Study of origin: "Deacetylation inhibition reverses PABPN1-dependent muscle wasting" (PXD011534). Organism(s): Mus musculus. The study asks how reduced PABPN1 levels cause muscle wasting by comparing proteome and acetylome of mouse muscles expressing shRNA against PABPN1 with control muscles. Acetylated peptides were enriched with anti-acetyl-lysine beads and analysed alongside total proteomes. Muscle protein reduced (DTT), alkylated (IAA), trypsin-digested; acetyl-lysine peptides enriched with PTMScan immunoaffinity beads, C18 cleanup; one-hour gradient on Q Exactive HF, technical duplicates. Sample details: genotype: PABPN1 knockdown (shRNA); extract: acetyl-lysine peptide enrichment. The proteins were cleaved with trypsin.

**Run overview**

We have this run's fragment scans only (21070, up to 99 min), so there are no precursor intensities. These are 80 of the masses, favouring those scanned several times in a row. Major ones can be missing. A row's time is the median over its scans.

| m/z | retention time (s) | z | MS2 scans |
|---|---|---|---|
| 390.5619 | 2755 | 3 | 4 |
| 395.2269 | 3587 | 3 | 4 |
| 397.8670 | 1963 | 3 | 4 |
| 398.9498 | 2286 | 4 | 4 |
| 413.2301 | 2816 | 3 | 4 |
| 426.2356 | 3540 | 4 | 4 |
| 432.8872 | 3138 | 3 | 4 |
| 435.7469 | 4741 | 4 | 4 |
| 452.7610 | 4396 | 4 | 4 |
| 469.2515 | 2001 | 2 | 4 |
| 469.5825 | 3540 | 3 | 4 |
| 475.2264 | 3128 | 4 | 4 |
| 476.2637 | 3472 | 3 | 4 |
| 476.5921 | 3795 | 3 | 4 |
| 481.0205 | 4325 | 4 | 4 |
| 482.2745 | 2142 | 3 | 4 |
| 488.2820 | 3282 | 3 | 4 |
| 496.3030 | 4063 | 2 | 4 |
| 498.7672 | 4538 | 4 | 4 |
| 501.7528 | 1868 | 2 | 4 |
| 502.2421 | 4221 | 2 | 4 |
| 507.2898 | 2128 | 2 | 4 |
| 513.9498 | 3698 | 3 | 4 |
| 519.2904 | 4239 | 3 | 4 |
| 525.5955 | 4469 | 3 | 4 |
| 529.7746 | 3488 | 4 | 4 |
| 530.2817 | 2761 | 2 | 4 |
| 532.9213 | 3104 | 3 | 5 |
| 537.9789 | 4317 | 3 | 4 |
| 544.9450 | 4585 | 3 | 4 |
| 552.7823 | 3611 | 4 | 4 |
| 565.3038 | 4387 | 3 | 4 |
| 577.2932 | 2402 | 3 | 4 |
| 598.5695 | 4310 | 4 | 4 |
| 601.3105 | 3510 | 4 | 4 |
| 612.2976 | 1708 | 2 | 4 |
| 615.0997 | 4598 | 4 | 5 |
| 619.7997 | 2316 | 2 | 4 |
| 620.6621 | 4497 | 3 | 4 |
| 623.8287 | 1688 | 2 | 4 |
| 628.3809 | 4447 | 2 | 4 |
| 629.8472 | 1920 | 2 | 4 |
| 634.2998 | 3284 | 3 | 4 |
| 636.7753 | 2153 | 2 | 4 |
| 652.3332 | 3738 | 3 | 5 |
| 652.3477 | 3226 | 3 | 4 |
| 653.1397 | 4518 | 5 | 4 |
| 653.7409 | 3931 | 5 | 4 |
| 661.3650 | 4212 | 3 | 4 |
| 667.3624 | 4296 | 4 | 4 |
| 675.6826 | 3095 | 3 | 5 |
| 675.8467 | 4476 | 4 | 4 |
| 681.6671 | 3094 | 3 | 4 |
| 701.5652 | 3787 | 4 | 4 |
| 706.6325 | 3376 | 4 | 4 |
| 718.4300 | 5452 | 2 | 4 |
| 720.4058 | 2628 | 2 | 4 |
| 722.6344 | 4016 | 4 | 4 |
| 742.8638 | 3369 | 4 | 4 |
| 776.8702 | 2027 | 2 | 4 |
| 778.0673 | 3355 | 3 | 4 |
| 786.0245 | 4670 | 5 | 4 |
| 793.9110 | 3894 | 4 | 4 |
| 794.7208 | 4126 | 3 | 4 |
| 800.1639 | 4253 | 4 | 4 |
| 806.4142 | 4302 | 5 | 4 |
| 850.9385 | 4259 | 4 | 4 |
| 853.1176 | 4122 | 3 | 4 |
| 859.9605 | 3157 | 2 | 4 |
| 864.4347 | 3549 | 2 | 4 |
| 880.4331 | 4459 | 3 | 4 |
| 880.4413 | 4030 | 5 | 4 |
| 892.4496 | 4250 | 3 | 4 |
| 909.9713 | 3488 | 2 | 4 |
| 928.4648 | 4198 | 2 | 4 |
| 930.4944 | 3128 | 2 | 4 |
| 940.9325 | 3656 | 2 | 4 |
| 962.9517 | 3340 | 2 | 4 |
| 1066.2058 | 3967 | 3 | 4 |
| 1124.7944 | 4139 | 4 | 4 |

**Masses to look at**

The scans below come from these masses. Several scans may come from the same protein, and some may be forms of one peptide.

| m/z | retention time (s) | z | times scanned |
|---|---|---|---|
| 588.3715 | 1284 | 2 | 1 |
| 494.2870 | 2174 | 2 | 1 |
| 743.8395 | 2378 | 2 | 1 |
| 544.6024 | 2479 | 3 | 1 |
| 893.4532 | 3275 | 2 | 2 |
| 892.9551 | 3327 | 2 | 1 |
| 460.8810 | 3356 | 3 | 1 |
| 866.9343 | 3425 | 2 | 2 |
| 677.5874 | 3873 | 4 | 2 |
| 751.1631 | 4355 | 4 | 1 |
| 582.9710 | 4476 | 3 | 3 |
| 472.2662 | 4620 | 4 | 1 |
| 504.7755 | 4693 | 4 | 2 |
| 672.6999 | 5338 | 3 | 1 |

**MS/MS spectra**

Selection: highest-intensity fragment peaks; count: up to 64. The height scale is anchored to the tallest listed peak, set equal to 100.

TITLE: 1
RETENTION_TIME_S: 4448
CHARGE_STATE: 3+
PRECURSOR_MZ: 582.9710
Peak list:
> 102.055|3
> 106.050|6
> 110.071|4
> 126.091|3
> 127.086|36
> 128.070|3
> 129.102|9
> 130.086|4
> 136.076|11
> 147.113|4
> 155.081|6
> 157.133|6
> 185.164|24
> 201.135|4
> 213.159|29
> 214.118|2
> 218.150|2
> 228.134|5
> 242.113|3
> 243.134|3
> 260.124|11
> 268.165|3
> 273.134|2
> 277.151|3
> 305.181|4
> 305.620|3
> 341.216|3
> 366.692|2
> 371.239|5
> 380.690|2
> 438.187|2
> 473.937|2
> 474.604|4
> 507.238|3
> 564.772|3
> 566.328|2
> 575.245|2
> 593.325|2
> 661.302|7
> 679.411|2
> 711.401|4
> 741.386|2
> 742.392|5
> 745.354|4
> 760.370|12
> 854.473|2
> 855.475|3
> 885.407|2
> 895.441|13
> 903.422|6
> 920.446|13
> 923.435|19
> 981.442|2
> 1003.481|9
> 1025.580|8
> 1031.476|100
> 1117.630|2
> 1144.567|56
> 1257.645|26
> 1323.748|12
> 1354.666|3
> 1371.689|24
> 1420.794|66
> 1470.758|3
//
Best hit: NWHHGLSAQILNVK[Acetyl]S selected as M+1
Posterior probability: 0.99
Protein: Isoform 5 of LIM domain-binding protein 3 (Ldb3, Q9JKS4-5)
Ion assignments:
106.05	y1
110.07	H immonium
126.09	K(ac)-17 immonium
273.13	a2
341.22	ILN internal
438.19	b3
507.24	b9-18^2
575.25	b4
745.35	b6
885.41	b8-18
903.42	b8
1003.48	a9
1031.48	b9
1144.57	b10
1257.65	b11
1354.67	b12-17
1371.69	b12
1470.76	b13

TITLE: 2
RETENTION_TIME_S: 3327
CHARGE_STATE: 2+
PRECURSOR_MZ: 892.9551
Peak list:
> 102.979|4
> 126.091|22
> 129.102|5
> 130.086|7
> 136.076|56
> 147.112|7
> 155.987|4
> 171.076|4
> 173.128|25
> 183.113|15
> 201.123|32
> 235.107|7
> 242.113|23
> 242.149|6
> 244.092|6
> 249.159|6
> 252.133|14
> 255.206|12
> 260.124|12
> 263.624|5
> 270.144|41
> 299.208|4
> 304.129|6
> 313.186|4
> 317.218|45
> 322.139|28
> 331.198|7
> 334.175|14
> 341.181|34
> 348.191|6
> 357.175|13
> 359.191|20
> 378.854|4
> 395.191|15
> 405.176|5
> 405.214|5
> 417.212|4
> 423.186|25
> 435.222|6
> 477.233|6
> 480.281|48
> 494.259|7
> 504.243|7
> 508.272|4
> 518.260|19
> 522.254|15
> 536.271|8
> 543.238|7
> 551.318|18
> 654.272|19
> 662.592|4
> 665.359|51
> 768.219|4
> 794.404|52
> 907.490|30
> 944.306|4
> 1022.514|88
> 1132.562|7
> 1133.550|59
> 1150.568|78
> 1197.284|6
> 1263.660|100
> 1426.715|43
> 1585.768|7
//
Best hit: VTSAYLQDIENAYK[Acetyl]K
Posterior probability: 0.99
Protein: NADH dehydrogenase [ubiquinone] 1 alpha subcomplex subunit 10, mitochondrial (Ndufa10, Q99LC3)
Ion assignments:
126.09	K(ac)-17 immonium
129.10	y1-18
130.09	y1-17
136.08	Y immonium
147.11	y1
173.13	a2
183.11	b2-18
201.12	b2
235.11	AY internal
242.11	TSA-18 internal
242.15	LQ internal
244.09	QD internal
260.12	TSA internal
270.14	b3-18
299.21	y2-18
304.13	SAY-18 internal
317.22	y2
322.14	SAY internal
331.20	a4
334.18	YK[Acetyl] internal
341.18	b4-18
348.19	AYL internal
357.18	LQD internal
359.19	b4
405.21	YLQ internal
423.19	TSAY internal
435.22	SAYL internal
480.28	y3
494.26	a5
504.24	b5-18
522.25	b5
551.32	y4
665.36	y5
794.40	y6
907.49	y7
1022.51	y8
1132.56	y9-18
1133.55	y9-17
1150.57	y9
1263.66	y10
1426.72	y11

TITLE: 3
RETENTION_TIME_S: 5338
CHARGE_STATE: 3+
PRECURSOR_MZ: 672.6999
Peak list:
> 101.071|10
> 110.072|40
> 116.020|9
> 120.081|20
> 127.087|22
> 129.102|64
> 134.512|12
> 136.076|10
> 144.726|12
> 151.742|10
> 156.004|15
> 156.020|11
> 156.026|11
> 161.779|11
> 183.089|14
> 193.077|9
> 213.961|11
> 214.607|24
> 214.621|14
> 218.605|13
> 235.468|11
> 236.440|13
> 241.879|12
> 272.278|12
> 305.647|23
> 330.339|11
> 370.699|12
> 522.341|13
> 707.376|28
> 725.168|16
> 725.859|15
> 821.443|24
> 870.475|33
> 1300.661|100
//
Best hit: LRNWHHGLSAQILNVK[Acetyl]S selected as M+1
Posterior probability: 0.35
Alternatives: other (0.65)
Protein: Isoform 5 of LIM domain-binding protein 3 (Ldb3, Q9JKS4-5), if the peptide is right
Ion assignments:
101.07	Q immonium
110.07	H immonium
127.09	b2-17^2
707.38	b5
870.48	b15^2
1300.66	b11

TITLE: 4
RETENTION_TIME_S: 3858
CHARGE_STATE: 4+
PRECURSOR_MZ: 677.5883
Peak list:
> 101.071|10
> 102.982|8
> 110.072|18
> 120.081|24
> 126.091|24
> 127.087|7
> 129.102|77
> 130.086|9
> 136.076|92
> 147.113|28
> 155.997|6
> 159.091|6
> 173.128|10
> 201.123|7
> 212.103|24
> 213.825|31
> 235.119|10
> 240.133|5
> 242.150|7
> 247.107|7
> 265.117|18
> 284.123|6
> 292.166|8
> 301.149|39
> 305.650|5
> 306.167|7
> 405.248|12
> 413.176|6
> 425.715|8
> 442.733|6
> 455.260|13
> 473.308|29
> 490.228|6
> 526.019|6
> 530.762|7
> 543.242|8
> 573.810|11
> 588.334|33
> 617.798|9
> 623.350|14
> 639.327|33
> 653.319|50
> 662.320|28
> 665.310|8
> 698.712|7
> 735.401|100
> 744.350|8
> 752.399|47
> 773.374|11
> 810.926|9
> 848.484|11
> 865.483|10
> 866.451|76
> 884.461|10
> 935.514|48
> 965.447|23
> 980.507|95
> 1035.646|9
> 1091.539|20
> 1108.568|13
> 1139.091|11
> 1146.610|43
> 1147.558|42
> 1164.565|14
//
Best hit: KGDPHEMK[Acetyl]VTSAYLQDIENAYKK
Posterior probability: 0.80
Alternatives: K[Acetyl]GDPHEMKVTSAYLQDIENAYKK (0.10)
Positional isomers that this scan does not fully resolve.
Protein: NADH dehydrogenase [ubiquinone] 1 alpha subcomplex subunit 10, mitochondrial (Ndufa10, Q99LC3)
Ion assignments, assuming the first:
101.07	Q immonium
110.07	H immonium
126.09	K(ac)-17 immonium
129.10	y1-18
130.09	y1-17
136.08	Y immonium
147.11	y1
284.12	b3-17
301.15	b3
617.80	b11-18^2
623.35	y5
653.32	b12-18^2
662.32	b12^2
665.31	PHEMK[Acetyl] internal
752.40	y6
865.48	y7
965.45	b8
980.51	y8
1091.54	y9-17
1108.57	y9
1147.56	b10-18

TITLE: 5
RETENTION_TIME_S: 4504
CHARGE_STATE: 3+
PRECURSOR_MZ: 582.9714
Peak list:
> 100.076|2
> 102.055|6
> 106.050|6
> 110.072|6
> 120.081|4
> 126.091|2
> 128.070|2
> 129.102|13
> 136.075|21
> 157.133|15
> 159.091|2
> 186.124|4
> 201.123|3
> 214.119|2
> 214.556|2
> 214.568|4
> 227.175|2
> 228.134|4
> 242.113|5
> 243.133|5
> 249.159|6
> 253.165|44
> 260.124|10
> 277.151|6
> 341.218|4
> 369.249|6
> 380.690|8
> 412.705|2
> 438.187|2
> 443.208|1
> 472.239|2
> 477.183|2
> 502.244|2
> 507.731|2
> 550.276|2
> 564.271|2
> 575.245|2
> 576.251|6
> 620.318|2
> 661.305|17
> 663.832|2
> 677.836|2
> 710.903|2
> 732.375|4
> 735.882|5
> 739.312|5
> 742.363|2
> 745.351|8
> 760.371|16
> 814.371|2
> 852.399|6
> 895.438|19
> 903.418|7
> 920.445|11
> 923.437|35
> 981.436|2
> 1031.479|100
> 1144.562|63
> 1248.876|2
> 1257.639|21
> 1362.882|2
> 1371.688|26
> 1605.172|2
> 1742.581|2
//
Best hit: NWHHGLSAQILNVK[Acetyl]S selected as M+1
Posterior probability: 0.99
Protein: Isoform 5 of LIM domain-binding protein 3 (Ldb3, Q9JKS4-5)
Ion assignments:
106.05	y1
110.07	H immonium
126.09	K(ac)-17 immonium
159.09	W immonium
186.12	NV-28 internal
201.12	LS internal
214.12	NV internal
227.18	IL internal
228.13	LN internal
341.22	ILN internal
438.19	b3
443.21	b8-18^2
472.24	y4-17
507.73	b9-17^2
564.27	b10-17^2
575.25	b4
576.25	b4 iso1
620.32	b11-18^2
677.84	b12-17^2
735.88	b13^2
745.35	b6
814.37	b7-18
903.42	b8
1031.48	b9
1144.56	b10
1257.64	b11
1371.69	b12

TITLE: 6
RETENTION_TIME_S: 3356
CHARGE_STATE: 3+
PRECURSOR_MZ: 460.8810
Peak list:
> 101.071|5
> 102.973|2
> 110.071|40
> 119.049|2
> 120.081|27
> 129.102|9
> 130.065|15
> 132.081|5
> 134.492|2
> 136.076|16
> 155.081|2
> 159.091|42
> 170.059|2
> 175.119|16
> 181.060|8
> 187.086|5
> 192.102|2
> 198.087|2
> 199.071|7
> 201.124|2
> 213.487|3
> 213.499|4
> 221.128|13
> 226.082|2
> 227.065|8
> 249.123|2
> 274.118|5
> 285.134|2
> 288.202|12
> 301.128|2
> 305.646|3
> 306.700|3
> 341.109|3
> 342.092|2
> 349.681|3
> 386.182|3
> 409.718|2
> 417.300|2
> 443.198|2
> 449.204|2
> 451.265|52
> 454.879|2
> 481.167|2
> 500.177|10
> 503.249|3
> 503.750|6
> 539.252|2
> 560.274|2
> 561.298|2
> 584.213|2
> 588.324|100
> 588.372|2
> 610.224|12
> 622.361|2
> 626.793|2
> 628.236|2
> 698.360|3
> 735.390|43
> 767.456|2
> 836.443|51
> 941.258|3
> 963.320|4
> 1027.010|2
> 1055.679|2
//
Best hit: QDDWTFHYLR
Posterior probability: 0.99
Protein: NADH dehydrogenase [ubiquinone] 1 alpha subcomplex subunit 10, mitochondrial (Ndufa10, Q99LC3)
Ion assignments:
101.07	a1
110.07	H immonium
120.08	F immonium
136.08	Y immonium
159.09	W immonium
175.12	y1
221.13	TF-28 internal
226.08	b2-18
227.07	b2-17
249.12	TF internal
285.13	FH internal
288.20	y2
301.13	HY internal
341.11	b3-18
342.09	b3-17
386.18	TFH internal
409.72	y6-18^2
451.27	y3
454.88	parent-18^3
503.25	y7-17^2
560.27	y8-18^2
588.32	y4
626.79	y9^2
628.24	b5-18
735.39	y5
836.44	y6

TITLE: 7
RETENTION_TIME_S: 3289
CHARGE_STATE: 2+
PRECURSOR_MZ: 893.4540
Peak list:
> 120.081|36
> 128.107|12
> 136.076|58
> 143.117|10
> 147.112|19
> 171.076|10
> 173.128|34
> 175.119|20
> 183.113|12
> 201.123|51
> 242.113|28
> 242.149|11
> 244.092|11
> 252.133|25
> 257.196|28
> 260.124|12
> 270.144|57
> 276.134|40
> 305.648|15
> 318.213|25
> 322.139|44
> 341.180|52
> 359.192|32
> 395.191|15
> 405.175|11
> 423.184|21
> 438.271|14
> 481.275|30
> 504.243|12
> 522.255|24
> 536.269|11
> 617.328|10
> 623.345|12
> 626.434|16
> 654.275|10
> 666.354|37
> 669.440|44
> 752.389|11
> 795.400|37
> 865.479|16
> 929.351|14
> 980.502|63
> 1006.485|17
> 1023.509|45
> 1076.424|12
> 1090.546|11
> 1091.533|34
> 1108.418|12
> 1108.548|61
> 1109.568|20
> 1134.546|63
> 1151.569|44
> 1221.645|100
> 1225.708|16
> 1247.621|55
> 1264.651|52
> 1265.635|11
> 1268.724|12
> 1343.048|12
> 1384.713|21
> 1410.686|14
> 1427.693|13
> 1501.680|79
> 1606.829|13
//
Compared with scan 2, the neutral mass is about 1.00 Da heavier. Shared peaks include scan 2's b2, b4, b5 and y1. Moved by the same mass: scan 2's y2 to 318.21, y3 to 481.28, y5 to 666.35, y6 to 795.40, y8 to 1023.51.
Best hit: VTSAYLQDIENAYK[Carbamyl]K
Posterior probability: 0.90
Protein: NADH dehydrogenase [ubiquinone] 1 alpha subcomplex subunit 10, mitochondrial (Ndufa10, Q99LC3)
Ion assignments:
136.08	Y immonium
147.11	y1
173.13	a2
183.11	b2-18
201.12	b2
242.11	TSA-18 internal
242.15	LQ internal
244.09	QD internal
260.12	TSA internal
270.14	b3-18
318.21	y2
322.14	SAY internal
341.18	b4-18
359.19	b4
423.18	TSAY internal
481.28	y3
504.24	b5-18
522.26	b5
617.33	b6-18
666.35	y5
795.40	y6
1006.49	y8-17
1023.51	y8
1134.55	y9-17
1151.57	y9
1247.62	y10-17
1264.65	y10
1410.69	y11-17

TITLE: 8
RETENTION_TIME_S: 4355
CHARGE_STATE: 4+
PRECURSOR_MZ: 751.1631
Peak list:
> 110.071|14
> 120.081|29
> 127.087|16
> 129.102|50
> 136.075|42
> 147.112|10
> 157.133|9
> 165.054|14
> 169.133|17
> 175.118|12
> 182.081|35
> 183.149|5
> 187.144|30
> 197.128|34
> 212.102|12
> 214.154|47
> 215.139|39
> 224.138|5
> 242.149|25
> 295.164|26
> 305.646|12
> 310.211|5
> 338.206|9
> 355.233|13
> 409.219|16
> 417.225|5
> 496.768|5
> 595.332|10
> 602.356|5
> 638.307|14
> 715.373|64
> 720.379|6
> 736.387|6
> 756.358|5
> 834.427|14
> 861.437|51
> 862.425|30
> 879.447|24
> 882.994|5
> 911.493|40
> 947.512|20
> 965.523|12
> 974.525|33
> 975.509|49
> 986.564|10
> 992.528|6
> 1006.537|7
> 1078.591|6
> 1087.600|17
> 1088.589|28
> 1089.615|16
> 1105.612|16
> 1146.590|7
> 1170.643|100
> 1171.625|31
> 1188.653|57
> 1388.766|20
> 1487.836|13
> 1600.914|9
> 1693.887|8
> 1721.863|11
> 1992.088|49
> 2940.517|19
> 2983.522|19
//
Best hit: RLTLPEYLPPHAVIYIDVPVPEVQSR
Posterior probability: 0.80
Alternatives: other (0.20)
Protein: NADH dehydrogenase [ubiquinone] 1 alpha subcomplex subunit 10, mitochondrial (Ndufa10, Q99LC3), if the peptide is right
Ion assignments:
110.07	H immonium
127.09	b2-17^2
136.08	Y immonium
175.12	y1
715.37	y6
911.49	y8
986.56	b8
1388.77	b12
1487.84	b13
1600.91	b14
1992.09	b17

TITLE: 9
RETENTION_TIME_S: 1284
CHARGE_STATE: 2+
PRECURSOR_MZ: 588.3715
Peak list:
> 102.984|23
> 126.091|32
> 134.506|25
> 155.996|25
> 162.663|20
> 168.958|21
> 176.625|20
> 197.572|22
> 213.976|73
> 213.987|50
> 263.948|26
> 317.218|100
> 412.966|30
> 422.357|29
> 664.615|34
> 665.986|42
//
Best hit: no confident match

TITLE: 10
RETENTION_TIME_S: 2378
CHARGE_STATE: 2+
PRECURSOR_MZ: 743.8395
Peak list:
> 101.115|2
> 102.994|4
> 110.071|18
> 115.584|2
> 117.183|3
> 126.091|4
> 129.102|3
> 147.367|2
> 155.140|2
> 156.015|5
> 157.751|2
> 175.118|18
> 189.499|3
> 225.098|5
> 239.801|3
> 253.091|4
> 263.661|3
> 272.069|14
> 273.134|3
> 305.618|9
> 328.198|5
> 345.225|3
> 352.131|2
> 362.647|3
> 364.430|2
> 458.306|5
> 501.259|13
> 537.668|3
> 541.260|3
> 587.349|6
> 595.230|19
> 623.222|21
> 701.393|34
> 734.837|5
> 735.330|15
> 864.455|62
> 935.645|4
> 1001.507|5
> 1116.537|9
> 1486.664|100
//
Best hit: [Gln->pyro-Glu]-QC[Carbamidomethyl]VDHYNEIK[Acetyl]R
Posterior probability: 0.99
Protein: NADH dehydrogenase [ubiquinone] 1 alpha subcomplex subunit 10, mitochondrial (Ndufa10, Q99LC3)
Ion assignments:
110.07	H immonium
126.09	K(ac)-17 immonium
175.12	y1
225.10	DH-28 internal
253.09	DH internal
272.07	b2
328.20	y2-17
345.23	y2
458.31	y3
501.26	y7^2
587.35	y4
595.23	a5
623.22	b5
701.39	y5
734.84	parent-18^2
735.33	parent-17^2
864.46	y6
1001.51	y7
1116.54	y8
1486.66	parent

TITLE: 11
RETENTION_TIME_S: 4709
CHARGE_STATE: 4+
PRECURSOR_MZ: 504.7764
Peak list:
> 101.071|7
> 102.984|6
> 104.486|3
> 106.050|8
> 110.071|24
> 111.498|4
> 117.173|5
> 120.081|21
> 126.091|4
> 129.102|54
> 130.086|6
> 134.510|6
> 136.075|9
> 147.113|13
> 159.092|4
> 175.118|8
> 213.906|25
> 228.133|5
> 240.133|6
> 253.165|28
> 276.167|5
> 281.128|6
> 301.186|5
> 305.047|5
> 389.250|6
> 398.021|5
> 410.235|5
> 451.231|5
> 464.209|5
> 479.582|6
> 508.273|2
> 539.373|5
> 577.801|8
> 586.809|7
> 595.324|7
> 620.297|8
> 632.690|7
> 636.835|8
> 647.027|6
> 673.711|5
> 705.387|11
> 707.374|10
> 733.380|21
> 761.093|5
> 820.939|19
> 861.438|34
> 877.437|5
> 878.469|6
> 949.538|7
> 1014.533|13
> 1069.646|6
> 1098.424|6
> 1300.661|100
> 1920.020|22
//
Best hit: LRNWHHGLSAQILNVK[Acetyl]S selected as M+1
Posterior probability: 0.90
Protein: Isoform 5 of LIM domain-binding protein 3 (Ldb3, Q9JKS4-5)
Ion assignments:
101.07	Q immonium
106.05	y1
110.07	H immonium
126.09	K(ac)-17 immonium
159.09	W immonium
253.17	b2-17
451.23	b7^2
577.80	b10-18^2
586.81	b10^2
707.37	b5
820.94	b14^2
1014.53	b8
1300.66	b11

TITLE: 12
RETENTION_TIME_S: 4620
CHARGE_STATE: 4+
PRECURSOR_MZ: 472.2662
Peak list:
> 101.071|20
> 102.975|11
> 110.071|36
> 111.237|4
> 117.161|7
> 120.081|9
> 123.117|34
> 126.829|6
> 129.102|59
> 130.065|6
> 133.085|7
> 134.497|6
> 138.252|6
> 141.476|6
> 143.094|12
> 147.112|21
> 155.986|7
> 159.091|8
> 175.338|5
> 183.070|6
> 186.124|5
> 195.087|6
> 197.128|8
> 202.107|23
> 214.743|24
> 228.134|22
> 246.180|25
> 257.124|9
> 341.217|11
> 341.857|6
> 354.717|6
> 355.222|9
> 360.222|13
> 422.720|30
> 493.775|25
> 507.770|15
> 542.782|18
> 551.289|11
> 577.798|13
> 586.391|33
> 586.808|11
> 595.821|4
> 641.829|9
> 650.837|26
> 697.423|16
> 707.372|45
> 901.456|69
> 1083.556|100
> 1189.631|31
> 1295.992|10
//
Best hit: LRNWHHGLSAQILNVK
Posterior probability: 0.99
Protein: Isoform 5 of LIM domain-binding protein 3 (Ldb3, Q9JKS4-5)
Ion assignments:
101.07	Q immonium
110.07	H immonium
129.10	y1-18
147.11	y1
159.09	W immonium
195.09	HG internal
228.13	LN internal
246.18	y2
341.22	ILN internal
360.22	y3
422.72	b6^2
507.77	b8^2
542.78	b9-17^2
551.29	b9^2
577.80	b10-18^2
586.39	y5
586.81	b10^2
641.83	b11-18^2
650.84	b11^2
697.42	y6-17
707.37	b5
901.46	b7
1083.56	b9-18

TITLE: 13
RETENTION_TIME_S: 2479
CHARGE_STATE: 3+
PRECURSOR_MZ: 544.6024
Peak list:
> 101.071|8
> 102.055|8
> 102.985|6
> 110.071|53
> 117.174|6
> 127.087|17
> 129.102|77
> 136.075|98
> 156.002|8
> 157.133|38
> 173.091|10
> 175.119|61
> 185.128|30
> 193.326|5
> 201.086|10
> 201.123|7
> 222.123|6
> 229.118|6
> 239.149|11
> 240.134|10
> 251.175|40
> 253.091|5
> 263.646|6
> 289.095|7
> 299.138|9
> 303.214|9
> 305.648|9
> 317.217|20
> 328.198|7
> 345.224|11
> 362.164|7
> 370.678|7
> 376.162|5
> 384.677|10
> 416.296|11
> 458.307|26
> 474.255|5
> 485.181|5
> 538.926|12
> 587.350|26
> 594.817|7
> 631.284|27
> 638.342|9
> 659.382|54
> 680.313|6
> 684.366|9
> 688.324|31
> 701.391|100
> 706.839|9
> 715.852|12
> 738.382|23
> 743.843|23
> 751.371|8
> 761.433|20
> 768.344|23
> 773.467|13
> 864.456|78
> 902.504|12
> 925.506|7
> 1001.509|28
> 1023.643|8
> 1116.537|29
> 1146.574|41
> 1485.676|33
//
Compared with scan 10, this peptide measures about 145.12 Da heavier. The peaks in common include scan 10's y1, y2, y3, y4, y5, y6, y7 and y8. Shifted by that mass: scan 10's b5 to 768.34 (b6 here).
Best hit: KQC[Carbamidomethyl]VDHYNEIK[Acetyl]R
Posterior probability: 0.99
Protein: NADH dehydrogenase [ubiquinone] 1 alpha subcomplex subunit 10, mitochondrial (Ndufa10, Q99LC3)
Ion assignments:
101.07	Q immonium
102.06	E immonium
110.07	H immonium
136.08	Y immonium
175.12	y1
239.15	b2-18
240.13	b2-17
253.09	DH internal
289.10	QC[Carbamidomethyl] internal
328.20	y2-17
345.22	y2
376.16	b6-17^2
384.68	b6^2
458.31	y3
538.93	parent-17^3
587.35	y4
631.28	b5
684.37	y5-17
688.32	y10^2
701.39	y5
743.84	y11-17^2
768.34	b6
864.46	y6
1001.51	y7
1116.54	y8
1485.68	y11-18

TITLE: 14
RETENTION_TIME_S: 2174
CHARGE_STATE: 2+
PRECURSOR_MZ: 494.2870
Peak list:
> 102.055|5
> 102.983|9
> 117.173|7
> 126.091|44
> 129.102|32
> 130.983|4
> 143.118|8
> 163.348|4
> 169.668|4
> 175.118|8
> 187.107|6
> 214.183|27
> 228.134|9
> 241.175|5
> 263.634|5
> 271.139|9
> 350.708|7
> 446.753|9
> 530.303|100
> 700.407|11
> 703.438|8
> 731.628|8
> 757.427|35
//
Best hit: not identified

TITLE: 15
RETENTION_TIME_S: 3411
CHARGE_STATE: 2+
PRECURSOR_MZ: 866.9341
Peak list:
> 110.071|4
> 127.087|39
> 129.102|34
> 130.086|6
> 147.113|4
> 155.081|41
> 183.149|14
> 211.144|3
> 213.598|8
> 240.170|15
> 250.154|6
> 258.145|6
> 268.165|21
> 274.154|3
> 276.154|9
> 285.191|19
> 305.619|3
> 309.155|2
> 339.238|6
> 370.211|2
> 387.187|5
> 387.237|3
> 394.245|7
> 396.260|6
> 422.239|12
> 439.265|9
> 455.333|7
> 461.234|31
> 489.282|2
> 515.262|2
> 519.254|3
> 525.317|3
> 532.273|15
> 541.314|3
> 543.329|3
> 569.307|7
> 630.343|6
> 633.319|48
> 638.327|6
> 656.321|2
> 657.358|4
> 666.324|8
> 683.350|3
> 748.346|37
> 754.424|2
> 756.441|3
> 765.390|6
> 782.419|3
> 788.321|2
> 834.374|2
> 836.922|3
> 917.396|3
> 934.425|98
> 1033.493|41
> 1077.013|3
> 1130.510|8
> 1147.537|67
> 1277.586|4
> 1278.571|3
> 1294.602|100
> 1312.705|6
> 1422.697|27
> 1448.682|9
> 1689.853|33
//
Best hit: GPIK[Carbamyl]FNVWDTAGQEK
Posterior probability: 0.90
Protein: GTP-binding nuclear protein Ran (Ran, P62827) (or a close relative)
Ion assignments:
127.09	a2
129.10	y1-18
130.09	y1-17
147.11	y1
155.08	b2
183.15	PI-28 internal
211.14	PI internal
240.17	a3
250.15	b3-18
258.15	y2-18
268.17	b3
276.15	y2
285.19	IK[Carbamyl] internal
387.19	y3-17
422.24	b4-17
439.27	b4
461.23	y4
532.27	y5
569.31	b5-17
633.32	y6
656.32	b12-18^2
683.35	b6-17
748.35	y7
782.42	b7-17
917.40	y8-17
934.43	y8
1033.49	y9
1130.51	y10-17
1147.54	y10
1277.59	y11-17
1294.60	y11
1448.68	y12-17

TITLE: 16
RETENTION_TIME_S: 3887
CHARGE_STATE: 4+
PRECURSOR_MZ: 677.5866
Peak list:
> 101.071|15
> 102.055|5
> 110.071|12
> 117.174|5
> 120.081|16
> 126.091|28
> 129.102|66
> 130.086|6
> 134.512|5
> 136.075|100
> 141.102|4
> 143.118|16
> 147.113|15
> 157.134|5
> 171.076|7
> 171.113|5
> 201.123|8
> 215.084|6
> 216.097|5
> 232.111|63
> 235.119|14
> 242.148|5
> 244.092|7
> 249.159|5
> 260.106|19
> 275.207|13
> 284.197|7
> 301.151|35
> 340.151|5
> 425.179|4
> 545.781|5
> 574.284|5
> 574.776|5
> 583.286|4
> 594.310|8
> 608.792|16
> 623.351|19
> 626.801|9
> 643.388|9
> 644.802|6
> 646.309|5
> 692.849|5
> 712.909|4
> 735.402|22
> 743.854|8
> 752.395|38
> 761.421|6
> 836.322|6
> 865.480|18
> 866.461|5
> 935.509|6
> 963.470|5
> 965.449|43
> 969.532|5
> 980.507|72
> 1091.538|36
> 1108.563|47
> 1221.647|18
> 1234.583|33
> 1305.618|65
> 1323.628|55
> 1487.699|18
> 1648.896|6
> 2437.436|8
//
Best hit: KGDPHEMK[Acetyl]VTSAYLQDIENAYKK
Posterior probability: 0.95
Protein: NADH dehydrogenase [ubiquinone] 1 alpha subcomplex subunit 10, mitochondrial (Ndufa10, Q99LC3)
Ion assignments:
101.07	Q immonium
102.06	E immonium
110.07	H immonium
126.09	K(ac)-17 immonium
129.10	y1-18
130.09	y1-17
136.08	Y immonium
143.12	K(ac) immonium
147.11	y1
201.12	VT internal
216.10	QD-28 internal
235.12	PH internal
242.15	LQ internal
244.09	QD internal
275.21	y2
301.15	b3
545.78	y9-18^2
574.28	b10-18^2
574.78	b10-17^2
583.29	b10^2
623.35	y5
626.80	b11^2
743.85	b13^2
752.40	y6
865.48	y7
963.47	y8-17
965.45	b8
980.51	y8
1091.54	y9-17
1108.56	y9
1221.65	y10
1234.58	b11-18
1305.62	b12-18
1323.63	b12

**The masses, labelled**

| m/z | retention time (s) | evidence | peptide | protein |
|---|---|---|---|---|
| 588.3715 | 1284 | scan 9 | unlabelled | - |
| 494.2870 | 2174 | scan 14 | unlabelled | - |
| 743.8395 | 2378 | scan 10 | [Gln->pyro-Glu]-QC[Carbamidomethyl]VDHYNEIK[Acetyl]R | Ndufa10 |
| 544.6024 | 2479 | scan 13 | KQC[Carbamidomethyl]VDHYNEIK[Acetyl]R | Ndufa10 |
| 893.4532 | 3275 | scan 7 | VTSAYLQDIENAYK[Carbamyl]K | Ndufa10 |
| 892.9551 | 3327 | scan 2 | VTSAYLQDIENAYK[Acetyl]K | Ndufa10 |
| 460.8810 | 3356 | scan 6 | QDDWTFHYLR | Ndufa10 |
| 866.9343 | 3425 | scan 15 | GPIK[Carbamyl]FNVWDTAGQEK | Ran (or a close relative) |
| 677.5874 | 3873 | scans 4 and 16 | KGDPHEMK[Acetyl]VTSAYLQDIENAYKK | Ndufa10 |
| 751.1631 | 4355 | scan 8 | RLTLPEYLPPHAVIYIDVPVPEVQSR (uncertain) | Ndufa10, if the peptide is right |
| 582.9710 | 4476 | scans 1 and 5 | NWHHGLSAQILNVK[Acetyl]S selected as M+1 | Ldb3 |
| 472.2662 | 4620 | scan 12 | LRNWHHGLSAQILNVK | Ldb3 |
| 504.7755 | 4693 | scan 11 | LRNWHHGLSAQILNVK[Acetyl]S selected as M+1 | Ldb3 |
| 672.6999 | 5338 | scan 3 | LRNWHHGLSAQILNVK[Acetyl]S selected as M+1 (only a guess) | Ldb3, if the peptide is right |

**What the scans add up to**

- Scans 1, 5, 11 and 12: 3 peptides of Isoform 5 of LIM domain-binding protein 3 (Ldb3, Q9JKS4-5). These scans cover residues 311-327 of its 327 residues. Scan 3 may belong here too.
- Scans 2, 4, 6, 7, 10, 13 and 16: 5 peptides of NADH dehydrogenase [ubiquinone] 1 alpha subcomplex subunit 10, mitochondrial (Ndufa10, Q99LC3). These scans cover residues 181-192, 221-243 and 286-295 of its 355 residues. Scan 8 may belong here too.